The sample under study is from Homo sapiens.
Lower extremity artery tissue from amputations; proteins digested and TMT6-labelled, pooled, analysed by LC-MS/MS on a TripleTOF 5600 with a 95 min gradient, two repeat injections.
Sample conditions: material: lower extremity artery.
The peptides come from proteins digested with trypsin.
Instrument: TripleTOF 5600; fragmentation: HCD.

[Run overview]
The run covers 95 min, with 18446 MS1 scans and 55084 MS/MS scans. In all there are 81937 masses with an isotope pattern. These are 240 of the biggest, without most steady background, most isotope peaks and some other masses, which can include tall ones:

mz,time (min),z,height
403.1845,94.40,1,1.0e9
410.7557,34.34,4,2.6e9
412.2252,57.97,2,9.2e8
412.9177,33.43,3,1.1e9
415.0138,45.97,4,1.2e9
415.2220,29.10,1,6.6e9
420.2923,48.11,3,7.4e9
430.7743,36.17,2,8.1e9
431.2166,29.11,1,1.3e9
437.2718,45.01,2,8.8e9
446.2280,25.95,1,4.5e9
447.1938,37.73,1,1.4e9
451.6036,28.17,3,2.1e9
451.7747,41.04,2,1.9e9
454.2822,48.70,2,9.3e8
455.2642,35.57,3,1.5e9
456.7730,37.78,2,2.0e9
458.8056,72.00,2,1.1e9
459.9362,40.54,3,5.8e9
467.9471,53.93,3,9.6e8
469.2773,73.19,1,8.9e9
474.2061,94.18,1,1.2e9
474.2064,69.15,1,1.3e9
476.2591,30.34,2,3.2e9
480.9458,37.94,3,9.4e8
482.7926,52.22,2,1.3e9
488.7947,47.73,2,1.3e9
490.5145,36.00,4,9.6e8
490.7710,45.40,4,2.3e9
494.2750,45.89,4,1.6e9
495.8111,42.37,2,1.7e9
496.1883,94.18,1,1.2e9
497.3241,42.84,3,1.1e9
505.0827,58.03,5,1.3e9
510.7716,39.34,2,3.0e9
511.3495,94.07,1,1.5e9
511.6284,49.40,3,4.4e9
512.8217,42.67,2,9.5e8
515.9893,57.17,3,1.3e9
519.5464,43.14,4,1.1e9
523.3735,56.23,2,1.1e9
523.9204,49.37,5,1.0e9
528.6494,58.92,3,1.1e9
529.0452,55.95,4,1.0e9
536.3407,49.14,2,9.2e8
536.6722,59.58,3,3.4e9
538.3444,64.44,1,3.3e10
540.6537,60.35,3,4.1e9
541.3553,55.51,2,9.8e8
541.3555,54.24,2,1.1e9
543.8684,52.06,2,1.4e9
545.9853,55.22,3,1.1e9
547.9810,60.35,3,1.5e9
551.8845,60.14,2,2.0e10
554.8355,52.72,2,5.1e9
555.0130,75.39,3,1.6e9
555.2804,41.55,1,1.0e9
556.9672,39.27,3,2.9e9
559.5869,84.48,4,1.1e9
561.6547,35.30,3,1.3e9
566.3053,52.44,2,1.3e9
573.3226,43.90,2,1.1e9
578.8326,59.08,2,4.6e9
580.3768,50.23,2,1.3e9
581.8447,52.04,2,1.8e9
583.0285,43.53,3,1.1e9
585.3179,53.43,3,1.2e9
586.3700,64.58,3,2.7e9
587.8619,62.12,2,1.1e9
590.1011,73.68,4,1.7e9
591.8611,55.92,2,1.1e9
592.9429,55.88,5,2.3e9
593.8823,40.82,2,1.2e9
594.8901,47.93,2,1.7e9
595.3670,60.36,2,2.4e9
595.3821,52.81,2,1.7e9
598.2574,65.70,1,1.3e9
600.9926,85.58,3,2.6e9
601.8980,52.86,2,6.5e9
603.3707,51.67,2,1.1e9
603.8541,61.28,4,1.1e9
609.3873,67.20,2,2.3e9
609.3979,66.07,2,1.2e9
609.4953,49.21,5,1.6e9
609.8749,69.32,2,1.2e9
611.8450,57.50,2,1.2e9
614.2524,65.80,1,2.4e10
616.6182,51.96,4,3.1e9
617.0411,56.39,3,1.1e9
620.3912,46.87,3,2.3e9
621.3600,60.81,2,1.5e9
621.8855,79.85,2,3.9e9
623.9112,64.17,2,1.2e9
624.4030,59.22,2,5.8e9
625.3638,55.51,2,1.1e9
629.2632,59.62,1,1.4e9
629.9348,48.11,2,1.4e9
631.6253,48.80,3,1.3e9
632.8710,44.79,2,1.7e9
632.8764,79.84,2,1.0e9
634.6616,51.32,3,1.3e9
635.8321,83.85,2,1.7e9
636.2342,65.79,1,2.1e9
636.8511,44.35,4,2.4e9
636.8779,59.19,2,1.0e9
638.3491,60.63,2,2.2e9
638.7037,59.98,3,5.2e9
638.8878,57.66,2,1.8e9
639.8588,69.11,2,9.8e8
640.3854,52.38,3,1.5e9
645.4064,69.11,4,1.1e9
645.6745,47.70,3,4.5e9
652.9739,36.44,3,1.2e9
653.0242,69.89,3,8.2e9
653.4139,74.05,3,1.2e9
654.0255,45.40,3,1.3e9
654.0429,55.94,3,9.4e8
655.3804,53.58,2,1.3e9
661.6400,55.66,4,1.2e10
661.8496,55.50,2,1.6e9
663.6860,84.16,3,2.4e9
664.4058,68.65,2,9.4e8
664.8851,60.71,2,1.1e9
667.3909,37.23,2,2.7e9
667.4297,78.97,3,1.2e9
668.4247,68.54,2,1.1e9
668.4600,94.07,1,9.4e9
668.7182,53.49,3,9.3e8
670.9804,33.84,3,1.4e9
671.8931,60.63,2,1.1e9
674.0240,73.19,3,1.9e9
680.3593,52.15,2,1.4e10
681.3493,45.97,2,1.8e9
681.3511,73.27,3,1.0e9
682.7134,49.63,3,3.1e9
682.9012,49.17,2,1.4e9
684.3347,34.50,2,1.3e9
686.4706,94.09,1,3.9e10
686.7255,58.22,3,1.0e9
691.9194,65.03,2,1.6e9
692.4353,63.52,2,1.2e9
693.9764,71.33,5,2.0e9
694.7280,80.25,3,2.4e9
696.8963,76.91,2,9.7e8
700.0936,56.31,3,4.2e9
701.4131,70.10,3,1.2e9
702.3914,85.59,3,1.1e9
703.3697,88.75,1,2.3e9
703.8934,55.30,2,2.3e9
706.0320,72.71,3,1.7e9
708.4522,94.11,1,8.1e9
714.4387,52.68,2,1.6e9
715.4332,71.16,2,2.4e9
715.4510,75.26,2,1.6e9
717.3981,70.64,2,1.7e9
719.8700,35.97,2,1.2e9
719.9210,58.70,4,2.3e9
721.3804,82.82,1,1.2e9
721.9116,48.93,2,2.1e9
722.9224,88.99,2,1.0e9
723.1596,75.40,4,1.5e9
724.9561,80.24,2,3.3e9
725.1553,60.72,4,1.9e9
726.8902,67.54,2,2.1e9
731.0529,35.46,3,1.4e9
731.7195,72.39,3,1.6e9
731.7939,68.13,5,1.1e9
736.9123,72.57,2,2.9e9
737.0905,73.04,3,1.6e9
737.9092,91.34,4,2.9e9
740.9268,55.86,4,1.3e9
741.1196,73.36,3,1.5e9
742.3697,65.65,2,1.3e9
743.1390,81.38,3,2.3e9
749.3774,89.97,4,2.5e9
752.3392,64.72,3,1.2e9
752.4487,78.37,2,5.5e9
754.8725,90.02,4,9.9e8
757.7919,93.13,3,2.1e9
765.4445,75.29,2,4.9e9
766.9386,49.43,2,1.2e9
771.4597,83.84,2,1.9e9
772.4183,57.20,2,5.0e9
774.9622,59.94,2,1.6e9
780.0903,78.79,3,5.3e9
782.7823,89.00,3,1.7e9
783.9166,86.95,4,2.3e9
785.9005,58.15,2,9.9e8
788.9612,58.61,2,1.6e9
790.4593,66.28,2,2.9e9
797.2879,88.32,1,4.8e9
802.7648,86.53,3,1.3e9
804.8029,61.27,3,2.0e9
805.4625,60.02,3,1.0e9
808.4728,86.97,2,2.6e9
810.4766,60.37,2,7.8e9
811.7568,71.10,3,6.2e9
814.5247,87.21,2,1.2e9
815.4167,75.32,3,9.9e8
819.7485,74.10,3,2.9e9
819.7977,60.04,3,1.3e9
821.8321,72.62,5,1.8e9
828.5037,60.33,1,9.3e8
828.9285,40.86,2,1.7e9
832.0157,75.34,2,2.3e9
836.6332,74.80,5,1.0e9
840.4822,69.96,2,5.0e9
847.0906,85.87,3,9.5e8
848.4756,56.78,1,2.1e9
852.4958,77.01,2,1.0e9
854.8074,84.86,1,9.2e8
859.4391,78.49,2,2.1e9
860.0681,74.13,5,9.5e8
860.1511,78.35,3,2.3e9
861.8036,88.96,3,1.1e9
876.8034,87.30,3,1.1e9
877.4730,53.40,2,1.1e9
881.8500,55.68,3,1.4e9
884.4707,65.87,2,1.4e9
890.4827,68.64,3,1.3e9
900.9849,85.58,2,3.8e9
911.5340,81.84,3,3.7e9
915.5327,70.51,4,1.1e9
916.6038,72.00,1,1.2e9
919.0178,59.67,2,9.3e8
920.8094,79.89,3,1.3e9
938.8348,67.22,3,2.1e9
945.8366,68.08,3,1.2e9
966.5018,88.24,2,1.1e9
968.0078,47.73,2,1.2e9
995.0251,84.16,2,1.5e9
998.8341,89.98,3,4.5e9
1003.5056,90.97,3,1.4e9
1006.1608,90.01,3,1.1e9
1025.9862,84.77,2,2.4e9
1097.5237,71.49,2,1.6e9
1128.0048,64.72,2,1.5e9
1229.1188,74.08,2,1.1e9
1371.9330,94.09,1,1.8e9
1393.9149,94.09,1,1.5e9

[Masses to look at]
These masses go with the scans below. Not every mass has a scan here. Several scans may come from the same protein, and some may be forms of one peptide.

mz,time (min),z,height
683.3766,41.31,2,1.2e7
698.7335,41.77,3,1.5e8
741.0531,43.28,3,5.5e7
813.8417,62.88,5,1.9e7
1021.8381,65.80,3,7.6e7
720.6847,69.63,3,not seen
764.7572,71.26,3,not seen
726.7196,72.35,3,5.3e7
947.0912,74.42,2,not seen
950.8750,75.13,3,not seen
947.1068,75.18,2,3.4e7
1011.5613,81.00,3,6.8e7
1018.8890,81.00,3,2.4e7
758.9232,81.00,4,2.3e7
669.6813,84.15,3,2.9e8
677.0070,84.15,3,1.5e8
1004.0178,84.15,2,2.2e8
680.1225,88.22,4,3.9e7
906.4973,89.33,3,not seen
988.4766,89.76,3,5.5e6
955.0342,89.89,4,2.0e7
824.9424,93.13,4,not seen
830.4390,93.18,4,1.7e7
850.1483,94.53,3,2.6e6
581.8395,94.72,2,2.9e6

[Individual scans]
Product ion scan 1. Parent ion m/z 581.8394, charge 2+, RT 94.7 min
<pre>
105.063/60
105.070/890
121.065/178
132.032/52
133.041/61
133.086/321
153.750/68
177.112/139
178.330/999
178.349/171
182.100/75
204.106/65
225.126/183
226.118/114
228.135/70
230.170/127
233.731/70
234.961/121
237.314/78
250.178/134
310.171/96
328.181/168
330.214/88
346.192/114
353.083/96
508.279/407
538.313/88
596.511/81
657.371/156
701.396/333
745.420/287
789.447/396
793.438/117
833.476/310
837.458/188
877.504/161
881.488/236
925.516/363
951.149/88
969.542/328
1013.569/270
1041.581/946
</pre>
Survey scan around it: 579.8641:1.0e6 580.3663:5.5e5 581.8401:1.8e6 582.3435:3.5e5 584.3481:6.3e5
Top hit: unidentified

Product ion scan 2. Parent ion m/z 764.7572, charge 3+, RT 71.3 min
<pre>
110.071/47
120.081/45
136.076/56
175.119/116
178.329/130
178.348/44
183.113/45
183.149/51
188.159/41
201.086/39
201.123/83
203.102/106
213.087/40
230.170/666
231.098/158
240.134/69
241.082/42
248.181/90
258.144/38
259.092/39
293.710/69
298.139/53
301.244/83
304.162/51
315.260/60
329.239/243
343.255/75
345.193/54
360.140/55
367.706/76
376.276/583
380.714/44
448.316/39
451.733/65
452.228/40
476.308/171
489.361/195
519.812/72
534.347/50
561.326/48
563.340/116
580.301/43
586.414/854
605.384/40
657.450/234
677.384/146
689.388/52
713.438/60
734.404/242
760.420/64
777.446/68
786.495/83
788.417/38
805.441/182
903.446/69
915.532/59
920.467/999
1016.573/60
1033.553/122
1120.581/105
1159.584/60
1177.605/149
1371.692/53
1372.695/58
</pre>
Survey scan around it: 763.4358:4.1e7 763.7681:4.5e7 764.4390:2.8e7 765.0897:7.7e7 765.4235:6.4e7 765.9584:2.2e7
Top hit: [TMT6plex]-VFSNGADLSGVTEEAPLK[TMT6plex]
Assignment confidence: 99%
From: Alpha-1-antitrypsin (SERPINA1, P01009)
Peak annotations:
mz,ion
120.081,immonium F
183.113,int. LS-18
201.086,int. EA
201.123,int. LS
203.102,int. TE-28
213.087,int. TE-18
230.170,cleaved tag
231.098,int. TE
240.134,int. LSG-18
241.082,int. EE-18
258.144,int. LSG
259.092,int. EE
293.710,y3^2
298.139,int. EAP
301.244,a1
329.239,b1
360.140,int. TEE
376.276,y1
448.316,a2
476.308,b2
489.361,y2
563.340,b3
586.414,y3
657.450,y4
677.384,b4
734.404,b5
777.446,a6
786.495,y5
788.417,b6-17
805.441,b6
903.446,b7-17
915.532,y6
920.467,b7
1033.553,b8
1120.581,b9
1177.605,b10

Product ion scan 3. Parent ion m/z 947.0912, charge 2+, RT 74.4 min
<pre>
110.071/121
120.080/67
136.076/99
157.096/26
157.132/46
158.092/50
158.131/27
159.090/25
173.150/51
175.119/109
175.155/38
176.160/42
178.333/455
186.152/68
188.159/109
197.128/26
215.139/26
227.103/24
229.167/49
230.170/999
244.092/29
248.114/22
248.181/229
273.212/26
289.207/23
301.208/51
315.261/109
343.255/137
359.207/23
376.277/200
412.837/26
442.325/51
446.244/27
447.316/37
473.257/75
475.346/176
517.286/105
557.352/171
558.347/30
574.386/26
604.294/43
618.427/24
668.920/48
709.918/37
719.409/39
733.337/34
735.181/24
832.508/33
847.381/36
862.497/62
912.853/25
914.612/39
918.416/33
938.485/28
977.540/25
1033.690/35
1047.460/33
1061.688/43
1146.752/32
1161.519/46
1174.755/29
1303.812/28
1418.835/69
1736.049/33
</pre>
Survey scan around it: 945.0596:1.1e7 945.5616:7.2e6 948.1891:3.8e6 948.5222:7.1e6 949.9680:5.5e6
Top hit: [TMT6plex]-LVDK[TMT6plex]FLEDVK[TMT6plex]
Assignment confidence: 99%
From: Alpha-1-antitrypsin (SERPINA1, P01009)
Peak annotations:
mz,ion
120.080,immonium F
230.170,cleaved tag
315.261,a1
343.255,b1
376.277,y1
442.325,b2
475.346,y2
557.352,b3
668.920,y7^2
709.918,b8^2
719.409,y4
832.508,y5
914.612,b4
1033.690,a5
1061.688,b5
1174.755,b6
1303.812,b7
1418.835,b8

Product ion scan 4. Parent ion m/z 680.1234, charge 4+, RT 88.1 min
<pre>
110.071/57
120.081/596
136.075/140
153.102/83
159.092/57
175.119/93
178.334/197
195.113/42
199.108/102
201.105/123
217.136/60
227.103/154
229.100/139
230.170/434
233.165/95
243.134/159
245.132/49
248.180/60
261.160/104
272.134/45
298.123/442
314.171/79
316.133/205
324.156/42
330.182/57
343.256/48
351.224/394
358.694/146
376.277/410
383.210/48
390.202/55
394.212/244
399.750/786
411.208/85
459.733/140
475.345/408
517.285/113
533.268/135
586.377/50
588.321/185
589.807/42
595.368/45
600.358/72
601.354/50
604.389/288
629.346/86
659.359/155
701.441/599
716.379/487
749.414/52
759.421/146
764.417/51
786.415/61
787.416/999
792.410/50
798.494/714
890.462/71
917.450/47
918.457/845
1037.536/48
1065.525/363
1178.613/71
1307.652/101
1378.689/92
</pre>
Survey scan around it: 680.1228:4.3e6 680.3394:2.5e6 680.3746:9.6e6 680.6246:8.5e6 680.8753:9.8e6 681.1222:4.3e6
Top hit: [TMT6plex]-GTEAAGAMFLEAIPMSIPPEVK[TMT6plex]
Assignment confidence: 99%
From: Alpha-1-antitrypsin (SERPINA1, P01009)
Peak annotations:
mz,ion
120.081,immonium F
195.113,int. PP
199.108,int. PE-28
201.105,int. PM-28
227.103,int. PE
229.100,int. PM
230.170,cleaved tag
233.165,int. FL-28
243.134,int. LE
261.160,int. FL
298.123,int. PMS-18
314.171,int. LEA
316.133,int. PMS
324.156,int. PPE
351.224,y4^2
376.277,y1
390.202,int. FLE
399.750,y5^2
475.345,y2
517.285,b3
586.377,y3-18
588.321,b4
604.389,y3
659.359,b5
701.441,y4
716.379,b6
759.421,a7
787.416,b7
798.494,y5
890.462,a8
918.457,b8
1037.536,a9
1065.525,b9
1178.613,b10
1307.652,b11
1378.689,b12

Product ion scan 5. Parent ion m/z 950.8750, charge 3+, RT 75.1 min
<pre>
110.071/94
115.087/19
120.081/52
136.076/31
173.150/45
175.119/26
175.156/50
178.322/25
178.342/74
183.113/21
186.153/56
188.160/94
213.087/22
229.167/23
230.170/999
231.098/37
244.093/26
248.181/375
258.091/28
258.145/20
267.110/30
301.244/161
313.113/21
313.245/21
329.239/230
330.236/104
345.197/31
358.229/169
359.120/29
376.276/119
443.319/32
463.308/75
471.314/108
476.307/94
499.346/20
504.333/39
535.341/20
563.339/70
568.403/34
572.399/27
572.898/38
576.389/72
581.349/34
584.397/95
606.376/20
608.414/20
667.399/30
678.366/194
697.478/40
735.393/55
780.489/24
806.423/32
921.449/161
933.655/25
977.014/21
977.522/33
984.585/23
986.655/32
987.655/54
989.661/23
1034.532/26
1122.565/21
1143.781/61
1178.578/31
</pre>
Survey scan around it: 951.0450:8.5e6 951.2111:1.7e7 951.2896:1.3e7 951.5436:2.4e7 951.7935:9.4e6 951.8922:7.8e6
Relative to scan 2, the neutral mass is about 558.35 Da heavier. Recurring here: that scan's b1, b2, b3 and y1.
Top hit: [TMT6plex]-VFSN[Deamidated]GADLSGVTEEAPLK[TMT6plex]LSK[TMT6plex]
Assignment confidence: 99%
From: Alpha-1-antitrypsin (SERPINA1, P01009)
Peak annotations:
mz,ion
120.081,immonium F
230.170,cleaved tag
244.093,int. N[Deamidated]GA
258.145,int. LSG
301.244,a1
329.239,b1
359.120,int. N[Deamidated]GAD
376.276,y1
463.308,y2
476.307,b2
535.341,a3
563.339,b3
568.403,int. PLK[TMT6plex]
572.399,y6^2
572.898,y6^2+i
576.389,y3
678.366,b4
735.393,b5
806.423,b6
921.449,b7
933.655,y4
1034.532,b8
1143.781,y6
1178.578,b10

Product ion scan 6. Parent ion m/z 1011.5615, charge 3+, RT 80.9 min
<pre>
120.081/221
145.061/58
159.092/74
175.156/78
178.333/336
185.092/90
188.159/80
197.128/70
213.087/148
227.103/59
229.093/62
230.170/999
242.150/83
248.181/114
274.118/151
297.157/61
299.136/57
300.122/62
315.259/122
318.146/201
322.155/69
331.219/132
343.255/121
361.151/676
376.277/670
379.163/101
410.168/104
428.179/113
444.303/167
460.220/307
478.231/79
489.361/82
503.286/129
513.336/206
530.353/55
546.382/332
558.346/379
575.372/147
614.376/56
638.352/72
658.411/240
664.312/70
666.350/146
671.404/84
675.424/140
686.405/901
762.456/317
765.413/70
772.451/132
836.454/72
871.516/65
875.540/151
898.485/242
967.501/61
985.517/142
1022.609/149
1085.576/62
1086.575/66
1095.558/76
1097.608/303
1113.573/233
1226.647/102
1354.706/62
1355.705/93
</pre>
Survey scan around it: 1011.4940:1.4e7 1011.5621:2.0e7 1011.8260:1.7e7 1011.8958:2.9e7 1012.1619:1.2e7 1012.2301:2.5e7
Top hit: [TMT6plex]-TLNQPDSQLQLTTGNGLFLSEGLK[TMT6plex]
Assignment confidence: 99%
From: Alpha-1-antitrypsin (SERPINA1, P01009)
Peak annotations:
mz,ion
120.081,immonium F
185.092,int. PD-28
213.087,int. PD
229.093,int. GNG
230.170,cleaved tag
242.150,int. QL
331.219,b1
376.277,y1
428.179,int. QPDS
444.303,b2
489.361,y2
530.353,a3
546.382,y3
558.346,b3
658.411,a4
675.424,y4
686.405,b4
762.456,y5
875.540,y6
898.485,b6
967.501,b7-18
985.517,b7
1022.609,y7
1085.576,a8
1086.575,a8+i
1095.558,b8-18
1113.573,b8
1354.706,b10
1355.705,b10+i

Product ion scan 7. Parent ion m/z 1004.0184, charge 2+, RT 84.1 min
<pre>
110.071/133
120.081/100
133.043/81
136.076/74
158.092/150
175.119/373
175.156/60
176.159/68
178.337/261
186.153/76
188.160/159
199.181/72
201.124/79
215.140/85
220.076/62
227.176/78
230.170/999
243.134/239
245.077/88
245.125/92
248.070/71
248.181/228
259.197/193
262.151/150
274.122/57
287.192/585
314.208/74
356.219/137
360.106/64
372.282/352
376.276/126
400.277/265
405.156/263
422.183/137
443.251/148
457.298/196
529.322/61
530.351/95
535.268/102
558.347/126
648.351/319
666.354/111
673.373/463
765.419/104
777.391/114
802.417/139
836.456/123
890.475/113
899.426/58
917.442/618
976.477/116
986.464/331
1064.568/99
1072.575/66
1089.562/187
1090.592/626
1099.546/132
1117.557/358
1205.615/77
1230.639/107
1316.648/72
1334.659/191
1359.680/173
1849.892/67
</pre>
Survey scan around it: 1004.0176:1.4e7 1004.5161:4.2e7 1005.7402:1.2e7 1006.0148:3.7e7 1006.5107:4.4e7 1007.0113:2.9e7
Top hit: [TMT6plex]-GLGTDEDSLIEIIC[Carbamidomethyl]SR
Assignment confidence: 99%
From: Annexin A2 (ANXA2, P07355) (or a close relative)
Peak annotations:
mz,ion
133.043,immonium C(cam)
158.092,y1-17
175.119,y1
199.181,int. LI-28
201.124,int. SL
215.140,int. IE-28
220.076,int. C[Carbamidomethyl]S-28
227.176,int. LI
230.170,cleaved tag
243.134,int. IE
245.077,int. DE
245.125,y2-17
248.070,int. C[Carbamidomethyl]S
259.197,a1
262.151,y2
274.122,int. IC[Carbamidomethyl]
287.192,b1
314.208,int. SLI
356.219,int. LIE
360.106,int. DED
372.282,a2
400.277,b2
405.156,y3-17
422.183,y3
443.251,int. SLIE
457.298,b3
530.351,a4
535.268,y4
558.347,b4
648.351,y5
673.373,b5
777.391,y6
802.417,b6
890.475,y7
899.426,b7-18
917.442,b7
986.464,b8-18
1072.575,y9-18
1089.562,a9
1090.592,y9
1099.546,b9-18
1117.557,b9
1205.615,y10
1230.639,b10
1316.648,y11-18
1334.659,y11
1359.680,b11

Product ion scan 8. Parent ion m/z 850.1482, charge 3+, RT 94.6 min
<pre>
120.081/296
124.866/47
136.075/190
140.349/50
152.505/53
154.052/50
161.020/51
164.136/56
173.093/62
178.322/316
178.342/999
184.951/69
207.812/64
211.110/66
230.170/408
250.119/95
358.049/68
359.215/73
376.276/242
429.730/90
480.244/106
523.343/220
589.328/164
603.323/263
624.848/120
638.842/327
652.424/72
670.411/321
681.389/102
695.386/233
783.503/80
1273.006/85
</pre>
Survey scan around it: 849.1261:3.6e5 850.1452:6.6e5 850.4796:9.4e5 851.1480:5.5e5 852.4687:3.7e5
Top hit: [TMT6plex]-ELDRDTVFALVNYIFFK[TMT6plex]
Assignment confidence: 99%
From: Alpha-1-antitrypsin (SERPINA1, P01009)
Peak annotations:
mz,ion
120.081,immonium F
136.075,immonium Y
230.170,cleaved tag
359.215,b1
376.276,y1
429.730,b5^2
480.244,b6^2
523.343,y2
603.323,b8^2
638.842,b9^2
670.411,y3
695.386,b10^2
783.503,y4

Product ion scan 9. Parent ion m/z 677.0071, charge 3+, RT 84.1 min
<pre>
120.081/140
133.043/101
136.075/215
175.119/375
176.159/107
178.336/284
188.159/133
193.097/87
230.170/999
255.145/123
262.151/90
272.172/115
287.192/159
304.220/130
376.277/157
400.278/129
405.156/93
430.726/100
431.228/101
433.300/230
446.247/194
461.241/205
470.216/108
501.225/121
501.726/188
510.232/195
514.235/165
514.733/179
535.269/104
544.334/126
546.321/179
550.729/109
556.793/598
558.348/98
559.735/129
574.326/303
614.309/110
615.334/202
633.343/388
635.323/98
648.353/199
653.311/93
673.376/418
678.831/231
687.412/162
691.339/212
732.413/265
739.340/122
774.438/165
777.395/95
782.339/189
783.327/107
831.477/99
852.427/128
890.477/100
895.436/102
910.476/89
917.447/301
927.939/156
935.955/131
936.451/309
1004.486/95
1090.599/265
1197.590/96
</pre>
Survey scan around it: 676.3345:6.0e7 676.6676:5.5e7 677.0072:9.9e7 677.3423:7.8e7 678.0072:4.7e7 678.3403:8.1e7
Top hit: unidentified

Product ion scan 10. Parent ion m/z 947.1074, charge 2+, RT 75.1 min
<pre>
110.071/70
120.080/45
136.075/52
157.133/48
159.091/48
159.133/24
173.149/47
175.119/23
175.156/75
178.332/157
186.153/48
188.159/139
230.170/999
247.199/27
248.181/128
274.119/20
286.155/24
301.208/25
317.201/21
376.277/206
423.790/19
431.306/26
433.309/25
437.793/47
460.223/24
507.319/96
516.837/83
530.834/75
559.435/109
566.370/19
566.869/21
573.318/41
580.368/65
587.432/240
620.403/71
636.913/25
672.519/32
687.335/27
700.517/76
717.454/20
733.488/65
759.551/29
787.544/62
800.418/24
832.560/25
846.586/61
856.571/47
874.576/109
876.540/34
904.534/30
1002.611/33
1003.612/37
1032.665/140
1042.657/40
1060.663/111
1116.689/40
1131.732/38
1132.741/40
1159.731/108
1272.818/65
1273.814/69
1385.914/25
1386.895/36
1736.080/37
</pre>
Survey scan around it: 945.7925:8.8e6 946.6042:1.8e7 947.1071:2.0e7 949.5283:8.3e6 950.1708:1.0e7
Top hit: [TMT6plex]-K[TMT6plex]LSSWVLLMK[TMT6plex] via the M+1 peak
Assignment confidence: 99%
From: Alpha-1-antitrypsin (SERPINA1, P01009)
Peak annotations:
mz,ion
159.091,immonium W
230.170,cleaved tag
376.277,y1
460.223,int. SSWV
507.319,y2
530.834,b5^2
559.435,a1
580.368,b6^2
587.432,b1
620.403,y3
636.913,b7^2
672.519,a2
700.517,b2
733.488,y4
759.551,a3
787.544,b3
832.560,y5
846.586,a4
856.571,b4-18
874.576,b4
1032.665,a5
1042.657,b5-18
1060.663,b5
1131.732,a6
1132.741,a6+i
1159.731,b6
1272.818,b7
1273.814,b7+i

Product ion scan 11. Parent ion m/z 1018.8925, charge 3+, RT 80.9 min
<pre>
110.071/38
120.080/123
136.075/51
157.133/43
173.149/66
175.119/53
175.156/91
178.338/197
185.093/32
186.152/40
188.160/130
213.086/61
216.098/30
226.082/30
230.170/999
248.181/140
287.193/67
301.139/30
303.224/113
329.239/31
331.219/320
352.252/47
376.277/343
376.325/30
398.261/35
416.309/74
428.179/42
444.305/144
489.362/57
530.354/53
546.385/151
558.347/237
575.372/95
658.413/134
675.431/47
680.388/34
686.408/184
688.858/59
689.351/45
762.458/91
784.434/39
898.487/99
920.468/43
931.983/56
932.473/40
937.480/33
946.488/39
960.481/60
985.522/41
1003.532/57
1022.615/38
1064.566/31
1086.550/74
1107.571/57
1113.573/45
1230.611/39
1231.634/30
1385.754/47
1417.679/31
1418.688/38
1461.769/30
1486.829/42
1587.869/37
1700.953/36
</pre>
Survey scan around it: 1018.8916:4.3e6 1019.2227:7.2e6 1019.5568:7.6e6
Top hit: unassigned

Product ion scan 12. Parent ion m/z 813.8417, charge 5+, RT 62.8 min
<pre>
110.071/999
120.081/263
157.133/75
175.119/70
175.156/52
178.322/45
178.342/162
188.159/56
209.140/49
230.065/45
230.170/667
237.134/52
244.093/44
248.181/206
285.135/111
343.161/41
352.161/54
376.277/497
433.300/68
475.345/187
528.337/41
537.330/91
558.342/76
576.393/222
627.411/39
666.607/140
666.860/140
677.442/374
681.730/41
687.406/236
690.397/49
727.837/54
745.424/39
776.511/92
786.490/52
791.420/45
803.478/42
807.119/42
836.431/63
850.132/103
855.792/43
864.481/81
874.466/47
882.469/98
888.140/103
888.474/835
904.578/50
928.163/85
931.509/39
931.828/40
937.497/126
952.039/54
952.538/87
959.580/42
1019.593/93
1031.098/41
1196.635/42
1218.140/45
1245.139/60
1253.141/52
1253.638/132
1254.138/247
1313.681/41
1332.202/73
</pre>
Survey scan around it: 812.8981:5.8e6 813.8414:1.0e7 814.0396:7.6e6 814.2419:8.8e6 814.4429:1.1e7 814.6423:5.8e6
Top hit: [TMT6plex]-GK[TMT6plex]WERPFEVK[TMT6plex]DTEEEDFHVDQVTTVK[TMT6plex]
Assignment confidence: 99%
From: Alpha-1-antitrypsin (SERPINA1, P01009)
Peak annotations:
mz,ion
110.071,immonium H
120.081,immonium F
209.140,int. HV-28
230.170,cleaved tag
237.134,int. HV
244.093,int. DQ
285.135,int. FH
343.161,int. VDQ
352.161,int. HVD
376.277,y1
475.345,y2
558.342,b5^2
576.393,y3
677.442,y4
687.406,b11^3
776.511,y5
807.119,b14^3
850.132,b15^3
888.474,b16^3
904.578,y6
937.497,b17^3
959.580,b4
1019.593,y7
1332.202,b16^2

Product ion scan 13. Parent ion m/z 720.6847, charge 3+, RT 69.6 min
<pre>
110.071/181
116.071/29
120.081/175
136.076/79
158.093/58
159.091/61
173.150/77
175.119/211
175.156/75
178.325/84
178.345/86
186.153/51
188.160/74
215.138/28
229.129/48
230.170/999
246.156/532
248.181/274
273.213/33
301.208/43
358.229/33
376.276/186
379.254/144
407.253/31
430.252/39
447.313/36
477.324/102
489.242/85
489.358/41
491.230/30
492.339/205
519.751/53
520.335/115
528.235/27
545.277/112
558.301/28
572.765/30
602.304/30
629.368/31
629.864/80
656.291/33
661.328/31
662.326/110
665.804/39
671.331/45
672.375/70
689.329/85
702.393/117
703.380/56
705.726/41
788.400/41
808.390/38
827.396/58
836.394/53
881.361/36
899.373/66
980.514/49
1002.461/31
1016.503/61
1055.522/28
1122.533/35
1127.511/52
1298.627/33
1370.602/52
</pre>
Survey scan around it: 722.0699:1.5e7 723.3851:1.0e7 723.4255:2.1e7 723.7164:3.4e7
Top hit: [TMT6plex]-AEDGSVIDYELIDQDAR with a sodium ion in place of a proton (+21.982 Da); the site is not settled
Assignment confidence: 90%
From: Annexin A2 (ANXA2, P07355)
Peak annotations:
mz,ion
136.076,immonium Y
158.093,y1-17
175.119,y1
229.129,y2-17
230.170,cleaved tag
246.156,y2
273.213,a1
301.208,b1
430.252,b2
489.242,y4
491.230,y8^2
545.277,b3
572.765,y9^2
602.304,b4
689.329,b5
788.400,b6
808.390,y14^2
1016.503,b8
1127.511,y9-17

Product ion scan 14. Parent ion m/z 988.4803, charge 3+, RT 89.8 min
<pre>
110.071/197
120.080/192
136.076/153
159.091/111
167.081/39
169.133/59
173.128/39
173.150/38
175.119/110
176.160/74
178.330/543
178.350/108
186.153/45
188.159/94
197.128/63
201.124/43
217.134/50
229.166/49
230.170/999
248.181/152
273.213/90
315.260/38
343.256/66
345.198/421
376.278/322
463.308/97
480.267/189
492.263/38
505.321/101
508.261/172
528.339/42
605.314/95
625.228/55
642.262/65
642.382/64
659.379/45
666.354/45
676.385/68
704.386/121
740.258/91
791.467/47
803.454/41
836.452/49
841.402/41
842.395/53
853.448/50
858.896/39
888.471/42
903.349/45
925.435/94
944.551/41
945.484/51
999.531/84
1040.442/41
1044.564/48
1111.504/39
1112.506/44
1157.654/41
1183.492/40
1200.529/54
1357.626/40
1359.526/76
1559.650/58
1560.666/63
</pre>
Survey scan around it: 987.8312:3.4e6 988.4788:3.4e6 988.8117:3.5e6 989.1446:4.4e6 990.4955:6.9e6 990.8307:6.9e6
Top hit: [TMT6plex]-DYPVVSIEDPFDQDDWAAWSK[TMT6plex], carrying a sodium ion in place of a proton (+21.982 Da) at an undetermined site
Assignment confidence: 90%
From: Gamma-enolase (ENO2, P09104)
Peak annotations:
mz,ion
120.080,immonium F
136.076,immonium Y
159.091,immonium W
230.170,cleaved tag
345.198,b1
376.278,y1
463.308,y2
480.267,a2
508.261,b2
605.314,b3
676.385,a4
704.386,b4
791.467,y5
803.454,b5
858.896,y12^2
1357.626,y9

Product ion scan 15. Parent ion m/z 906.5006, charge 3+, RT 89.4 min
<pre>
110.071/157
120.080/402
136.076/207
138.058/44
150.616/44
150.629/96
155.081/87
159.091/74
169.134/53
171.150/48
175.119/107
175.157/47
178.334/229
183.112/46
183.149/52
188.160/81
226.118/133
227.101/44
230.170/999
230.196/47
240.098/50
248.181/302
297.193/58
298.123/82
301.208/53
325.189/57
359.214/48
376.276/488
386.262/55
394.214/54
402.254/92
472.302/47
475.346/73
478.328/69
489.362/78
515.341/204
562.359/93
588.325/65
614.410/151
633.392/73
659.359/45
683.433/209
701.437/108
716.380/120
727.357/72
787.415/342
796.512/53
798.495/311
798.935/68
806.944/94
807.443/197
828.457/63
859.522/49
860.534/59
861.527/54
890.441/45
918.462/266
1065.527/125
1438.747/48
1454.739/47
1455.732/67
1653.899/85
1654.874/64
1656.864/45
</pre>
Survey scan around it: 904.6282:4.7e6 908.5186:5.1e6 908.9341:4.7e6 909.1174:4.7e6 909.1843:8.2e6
The same neutral mass as scan 4, in a different charge state. Shared peaks include that scan's b6, b7, b8, b9, y1, y2, y4 and y5.
Top hit: [TMT6plex]-GTEAAGAMFLEAIPMSIPPEVK[TMT6plex]
Assignment confidence: 90%
From: Alpha-1-antitrypsin (SERPINA1, P01009)
Peak annotations:
mz,ion
120.080,immonium F
230.170,cleaved tag
376.276,y1
475.346,y2
588.325,b4
659.359,b5
683.433,y4-18
701.437,y4
716.380,b6
787.415,b7
798.495,y5
918.462,b8
1065.527,b9

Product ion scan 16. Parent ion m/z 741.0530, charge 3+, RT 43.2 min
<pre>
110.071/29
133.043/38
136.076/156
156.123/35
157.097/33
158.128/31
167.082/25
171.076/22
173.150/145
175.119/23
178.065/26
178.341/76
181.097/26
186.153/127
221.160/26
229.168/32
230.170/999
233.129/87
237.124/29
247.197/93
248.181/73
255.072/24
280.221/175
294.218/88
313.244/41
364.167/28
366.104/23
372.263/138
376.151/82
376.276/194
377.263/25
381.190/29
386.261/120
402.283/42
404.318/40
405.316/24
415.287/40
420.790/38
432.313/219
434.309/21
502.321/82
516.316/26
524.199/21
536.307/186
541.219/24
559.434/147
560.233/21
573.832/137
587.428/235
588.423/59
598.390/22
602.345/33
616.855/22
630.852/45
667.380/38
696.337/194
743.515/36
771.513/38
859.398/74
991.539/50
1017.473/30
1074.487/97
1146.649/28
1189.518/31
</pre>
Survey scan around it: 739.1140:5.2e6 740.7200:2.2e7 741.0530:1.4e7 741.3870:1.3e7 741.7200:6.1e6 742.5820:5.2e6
Top hit: [TMT6plex]-K[TMT6plex]PSPYDGGTYC[Carbamidomethyl]C[Carbamidomethyl]K[TMT6plex] via the M+1 peak
Assignment confidence: 90%
From: Myosin-binding protein C, slow-type (MYBPC1, Q00872)
Peak annotations:
mz,ion
133.043,immonium C(cam)
136.076,immonium Y
230.170,cleaved tag
294.218,b1^2
376.151,int. PYD
376.276,y1
386.261,b3^2
516.316,b5^2
536.307,y2
559.434,a1
560.233,int. PSPYD
573.832,b6^2
587.428,b1
602.345,b7^2
630.852,b8^2
696.337,y3
743.515,a3
771.513,b3
859.398,y4
1017.473,y6
1074.487,y7
1146.649,b6
1189.518,y8

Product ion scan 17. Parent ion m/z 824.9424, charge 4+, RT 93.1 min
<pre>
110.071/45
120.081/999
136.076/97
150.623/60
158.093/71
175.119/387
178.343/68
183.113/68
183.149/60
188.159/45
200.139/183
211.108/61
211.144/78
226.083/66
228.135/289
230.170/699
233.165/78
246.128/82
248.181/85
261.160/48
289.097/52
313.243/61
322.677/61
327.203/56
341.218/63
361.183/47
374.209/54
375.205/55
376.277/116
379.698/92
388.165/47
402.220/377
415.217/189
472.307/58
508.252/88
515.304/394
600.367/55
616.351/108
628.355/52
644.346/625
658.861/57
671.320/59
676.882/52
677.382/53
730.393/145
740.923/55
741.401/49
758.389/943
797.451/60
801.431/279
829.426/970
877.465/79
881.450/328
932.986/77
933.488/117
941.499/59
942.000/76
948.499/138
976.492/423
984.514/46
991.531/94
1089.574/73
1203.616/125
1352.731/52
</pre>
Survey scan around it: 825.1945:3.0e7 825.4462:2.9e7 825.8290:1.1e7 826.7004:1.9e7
Top hit: [TMT6plex]-GDLENAFLNLVQC[Carbamidomethyl]IQNK[TMT6plex]PLYFADR
Assignment confidence: 99%
From: Annexin A2 (ANXA2, P07355)
Peak annotations:
mz,ion
120.081,immonium F
136.076,immonium Y
158.093,y1-17
175.119,y1
183.149,int. PL-28
200.139,int. LN-28
211.144,int. PL
228.135,int. LN
230.170,cleaved tag
233.165,int. FL-28
261.160,int. FL
289.097,int. QC[Carbamidomethyl]
327.203,int. NLV
341.218,int. LNL
361.183,y3
374.209,int. PLY
375.205,int. FLN
388.165,int. VQC[Carbamidomethyl]
402.220,b2
472.307,int. NK[TMT6plex]
508.252,y4
515.304,b3
600.367,int. QNK[TMT6plex]
616.351,a4
644.346,b4
671.320,y5
676.882,y9^2
677.382,y9^2+i
730.393,a5
758.389,b5
797.451,y11^2
801.431,a6
829.426,b6
877.465,y12^2
881.450,y7
932.986,y13-17^2
933.488,y13-17^2+i
941.499,y13^2
942.000,y13^2+i
948.499,a7
976.492,b7
1089.574,b8
1203.616,b9

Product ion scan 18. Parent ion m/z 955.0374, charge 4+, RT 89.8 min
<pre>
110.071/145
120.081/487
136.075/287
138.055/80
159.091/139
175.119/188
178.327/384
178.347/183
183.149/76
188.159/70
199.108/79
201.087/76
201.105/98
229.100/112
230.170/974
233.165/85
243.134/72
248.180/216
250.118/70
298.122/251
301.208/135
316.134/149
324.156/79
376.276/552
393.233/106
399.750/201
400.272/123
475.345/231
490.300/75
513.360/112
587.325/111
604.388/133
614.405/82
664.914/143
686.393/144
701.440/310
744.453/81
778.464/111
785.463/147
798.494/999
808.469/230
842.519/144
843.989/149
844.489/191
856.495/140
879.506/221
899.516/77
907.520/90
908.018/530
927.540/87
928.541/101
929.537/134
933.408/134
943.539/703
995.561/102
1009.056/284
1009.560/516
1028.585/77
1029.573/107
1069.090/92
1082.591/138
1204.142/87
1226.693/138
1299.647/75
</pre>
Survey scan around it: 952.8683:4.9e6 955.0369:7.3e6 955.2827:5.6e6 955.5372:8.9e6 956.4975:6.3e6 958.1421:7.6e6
Top hit: [TMT6plex]-AVLTIDEK[TMT6plex]GTEAAGAMFLEAIPMSIPPEVK[TMT6plex] via the M+1 peak
Assignment confidence: 99%
From: Alpha-1-antitrypsin (SERPINA1, P01009)
Peak annotations:
mz,ion
120.081,immonium F
201.087,int. EA
201.105,int. PM-28
229.100,int. PM
230.170,cleaved tag
243.134,int. LE
298.122,int. PMS-18
301.208,b1
316.134,int. PMS
324.156,int. PPE
376.276,y1
399.750,y5^2
400.272,b2
475.345,y2
513.360,b3
604.388,y3
614.405,b4
664.914,b8^2
701.440,y4
798.494,y5
808.469,b11^2
842.519,b6
843.989,b12^2
844.489,b12^2+i
879.506,b13^2
908.018,b14^2
943.539,b15^2
1009.056,b16^2
1009.560,b16^2+i
1082.591,b17^2
1226.693,y9

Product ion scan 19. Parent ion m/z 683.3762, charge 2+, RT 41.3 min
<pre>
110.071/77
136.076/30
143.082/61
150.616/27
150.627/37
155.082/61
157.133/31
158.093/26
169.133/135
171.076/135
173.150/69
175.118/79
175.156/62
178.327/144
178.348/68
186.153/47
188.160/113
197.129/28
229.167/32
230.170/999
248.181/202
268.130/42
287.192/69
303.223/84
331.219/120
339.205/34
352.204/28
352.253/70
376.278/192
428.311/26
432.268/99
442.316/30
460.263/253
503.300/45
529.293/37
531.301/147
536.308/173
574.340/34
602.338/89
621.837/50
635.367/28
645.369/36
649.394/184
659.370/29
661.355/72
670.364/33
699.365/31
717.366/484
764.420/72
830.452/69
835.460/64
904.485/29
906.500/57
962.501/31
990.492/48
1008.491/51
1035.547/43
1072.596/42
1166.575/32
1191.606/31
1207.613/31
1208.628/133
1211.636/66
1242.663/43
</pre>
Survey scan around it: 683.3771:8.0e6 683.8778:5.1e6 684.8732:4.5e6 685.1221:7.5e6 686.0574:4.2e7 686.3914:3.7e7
Top hit: [TMT6plex]-TEAADLC[Carbamidomethyl]K[TMT6plex]
Assignment confidence: 99%
From: CD44 antigen (CD44, P16070)
Peak annotations:
mz,ion
230.170,cleaved tag
303.223,a1
331.219,b1
376.278,y1
432.268,a2
460.263,b2
531.301,b3
536.308,y2
574.340,a4
602.338,b4
649.394,y3
717.366,b5
764.420,y4
830.452,b6
835.460,y5
906.500,y6
990.492,b7
1035.547,y7

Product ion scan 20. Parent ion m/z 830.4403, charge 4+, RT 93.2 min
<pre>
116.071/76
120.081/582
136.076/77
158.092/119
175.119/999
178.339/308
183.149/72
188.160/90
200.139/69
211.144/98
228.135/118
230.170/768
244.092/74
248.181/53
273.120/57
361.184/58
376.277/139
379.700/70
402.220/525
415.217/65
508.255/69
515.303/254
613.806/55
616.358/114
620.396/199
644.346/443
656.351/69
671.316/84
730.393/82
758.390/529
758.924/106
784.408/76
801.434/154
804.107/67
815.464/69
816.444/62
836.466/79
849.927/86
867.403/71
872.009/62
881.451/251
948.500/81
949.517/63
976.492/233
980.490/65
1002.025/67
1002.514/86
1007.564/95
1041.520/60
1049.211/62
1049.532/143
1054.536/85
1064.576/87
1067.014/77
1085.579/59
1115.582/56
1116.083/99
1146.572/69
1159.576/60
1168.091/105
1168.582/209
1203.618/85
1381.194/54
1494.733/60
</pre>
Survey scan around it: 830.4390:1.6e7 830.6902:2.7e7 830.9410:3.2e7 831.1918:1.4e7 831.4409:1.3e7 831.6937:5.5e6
Top hit: unidentified

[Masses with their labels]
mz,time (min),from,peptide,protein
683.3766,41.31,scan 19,[TMT6plex]-TEAADLC[Carbamidomethyl]K[TMT6plex],CD44
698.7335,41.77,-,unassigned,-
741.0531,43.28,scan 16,[TMT6plex]-K[TMT6plex]PSPYDGGTYC[Carbamidomethyl]C[Carbamidomethyl]K[TMT6plex] via the M+1 peak,MYBPC1
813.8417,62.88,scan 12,[TMT6plex]-GK[TMT6plex]WERPFEVK[TMT6plex]DTEEEDFHVDQVTTVK[TMT6plex],SERPINA1
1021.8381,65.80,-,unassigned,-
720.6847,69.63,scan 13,[TMT6plex]-AEDGSVIDYELIDQDAR + a sodium ion in place of a proton (+21.982 Da) (site open),ANXA2
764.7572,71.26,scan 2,[TMT6plex]-VFSNGADLSGVTEEAPLK[TMT6plex],SERPINA1
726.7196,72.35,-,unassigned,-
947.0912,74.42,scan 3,[TMT6plex]-LVDK[TMT6plex]FLEDVK[TMT6plex],SERPINA1
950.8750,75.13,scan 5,[TMT6plex]-VFSN[Deamidated]GADLSGVTEEAPLK[TMT6plex]LSK[TMT6plex],SERPINA1
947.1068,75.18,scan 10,[TMT6plex]-K[TMT6plex]LSSWVLLMK[TMT6plex] via the M+1 peak,SERPINA1
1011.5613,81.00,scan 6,[TMT6plex]-TLNQPDSQLQLTTGNGLFLSEGLK[TMT6plex],SERPINA1
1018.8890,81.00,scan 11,unassigned,-
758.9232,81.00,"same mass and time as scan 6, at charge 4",[TMT6plex]-TLNQPDSQLQLTTGNGLFLSEGLK[TMT6plex],SERPINA1
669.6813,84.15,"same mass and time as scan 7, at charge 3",[TMT6plex]-GLGTDEDSLIEIIC[Carbamidomethyl]SR,ANXA2 (or a close relative)
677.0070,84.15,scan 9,unassigned,-
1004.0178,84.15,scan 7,[TMT6plex]-GLGTDEDSLIEIIC[Carbamidomethyl]SR,ANXA2 (or a close relative)
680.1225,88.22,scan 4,[TMT6plex]-GTEAAGAMFLEAIPMSIPPEVK[TMT6plex],SERPINA1
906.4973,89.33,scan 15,[TMT6plex]-GTEAAGAMFLEAIPMSIPPEVK[TMT6plex],SERPINA1
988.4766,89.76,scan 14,[TMT6plex]-DYPVVSIEDPFDQDDWAAWSK[TMT6plex] with a sodium ion in place of a proton (+21.982 Da); the site is not settled,ENO2
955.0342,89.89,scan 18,[TMT6plex]-AVLTIDEK[TMT6plex]GTEAAGAMFLEAIPMSIPPEVK[TMT6plex] via the M+1 peak,SERPINA1
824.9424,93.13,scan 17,[TMT6plex]-GDLENAFLNLVQC[Carbamidomethyl]IQNK[TMT6plex]PLYFADR,ANXA2
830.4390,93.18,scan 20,unassigned,-
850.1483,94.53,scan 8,[TMT6plex]-ELDRDTVFALVNYIFFK[TMT6plex],SERPINA1
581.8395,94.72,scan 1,unassigned,-

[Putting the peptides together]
- Scans 2, 3, 4, 5, 6, 8, 10, 12, 15 and 18: 9 peptides of Alpha-1-antitrypsin (SERPINA1, P01009). These scans cover residues 126-159, 199-241, 258-267, 335-355 and 360-389 of its 418 residues.
- Scans 7, 13 and 17: 3 peptides of Annexin A2 (ANXA2, P07355). These scans cover residues 120-135, 180-196 and 250-273 of its 339 residues. 1 of the peptides could also come from a close relative.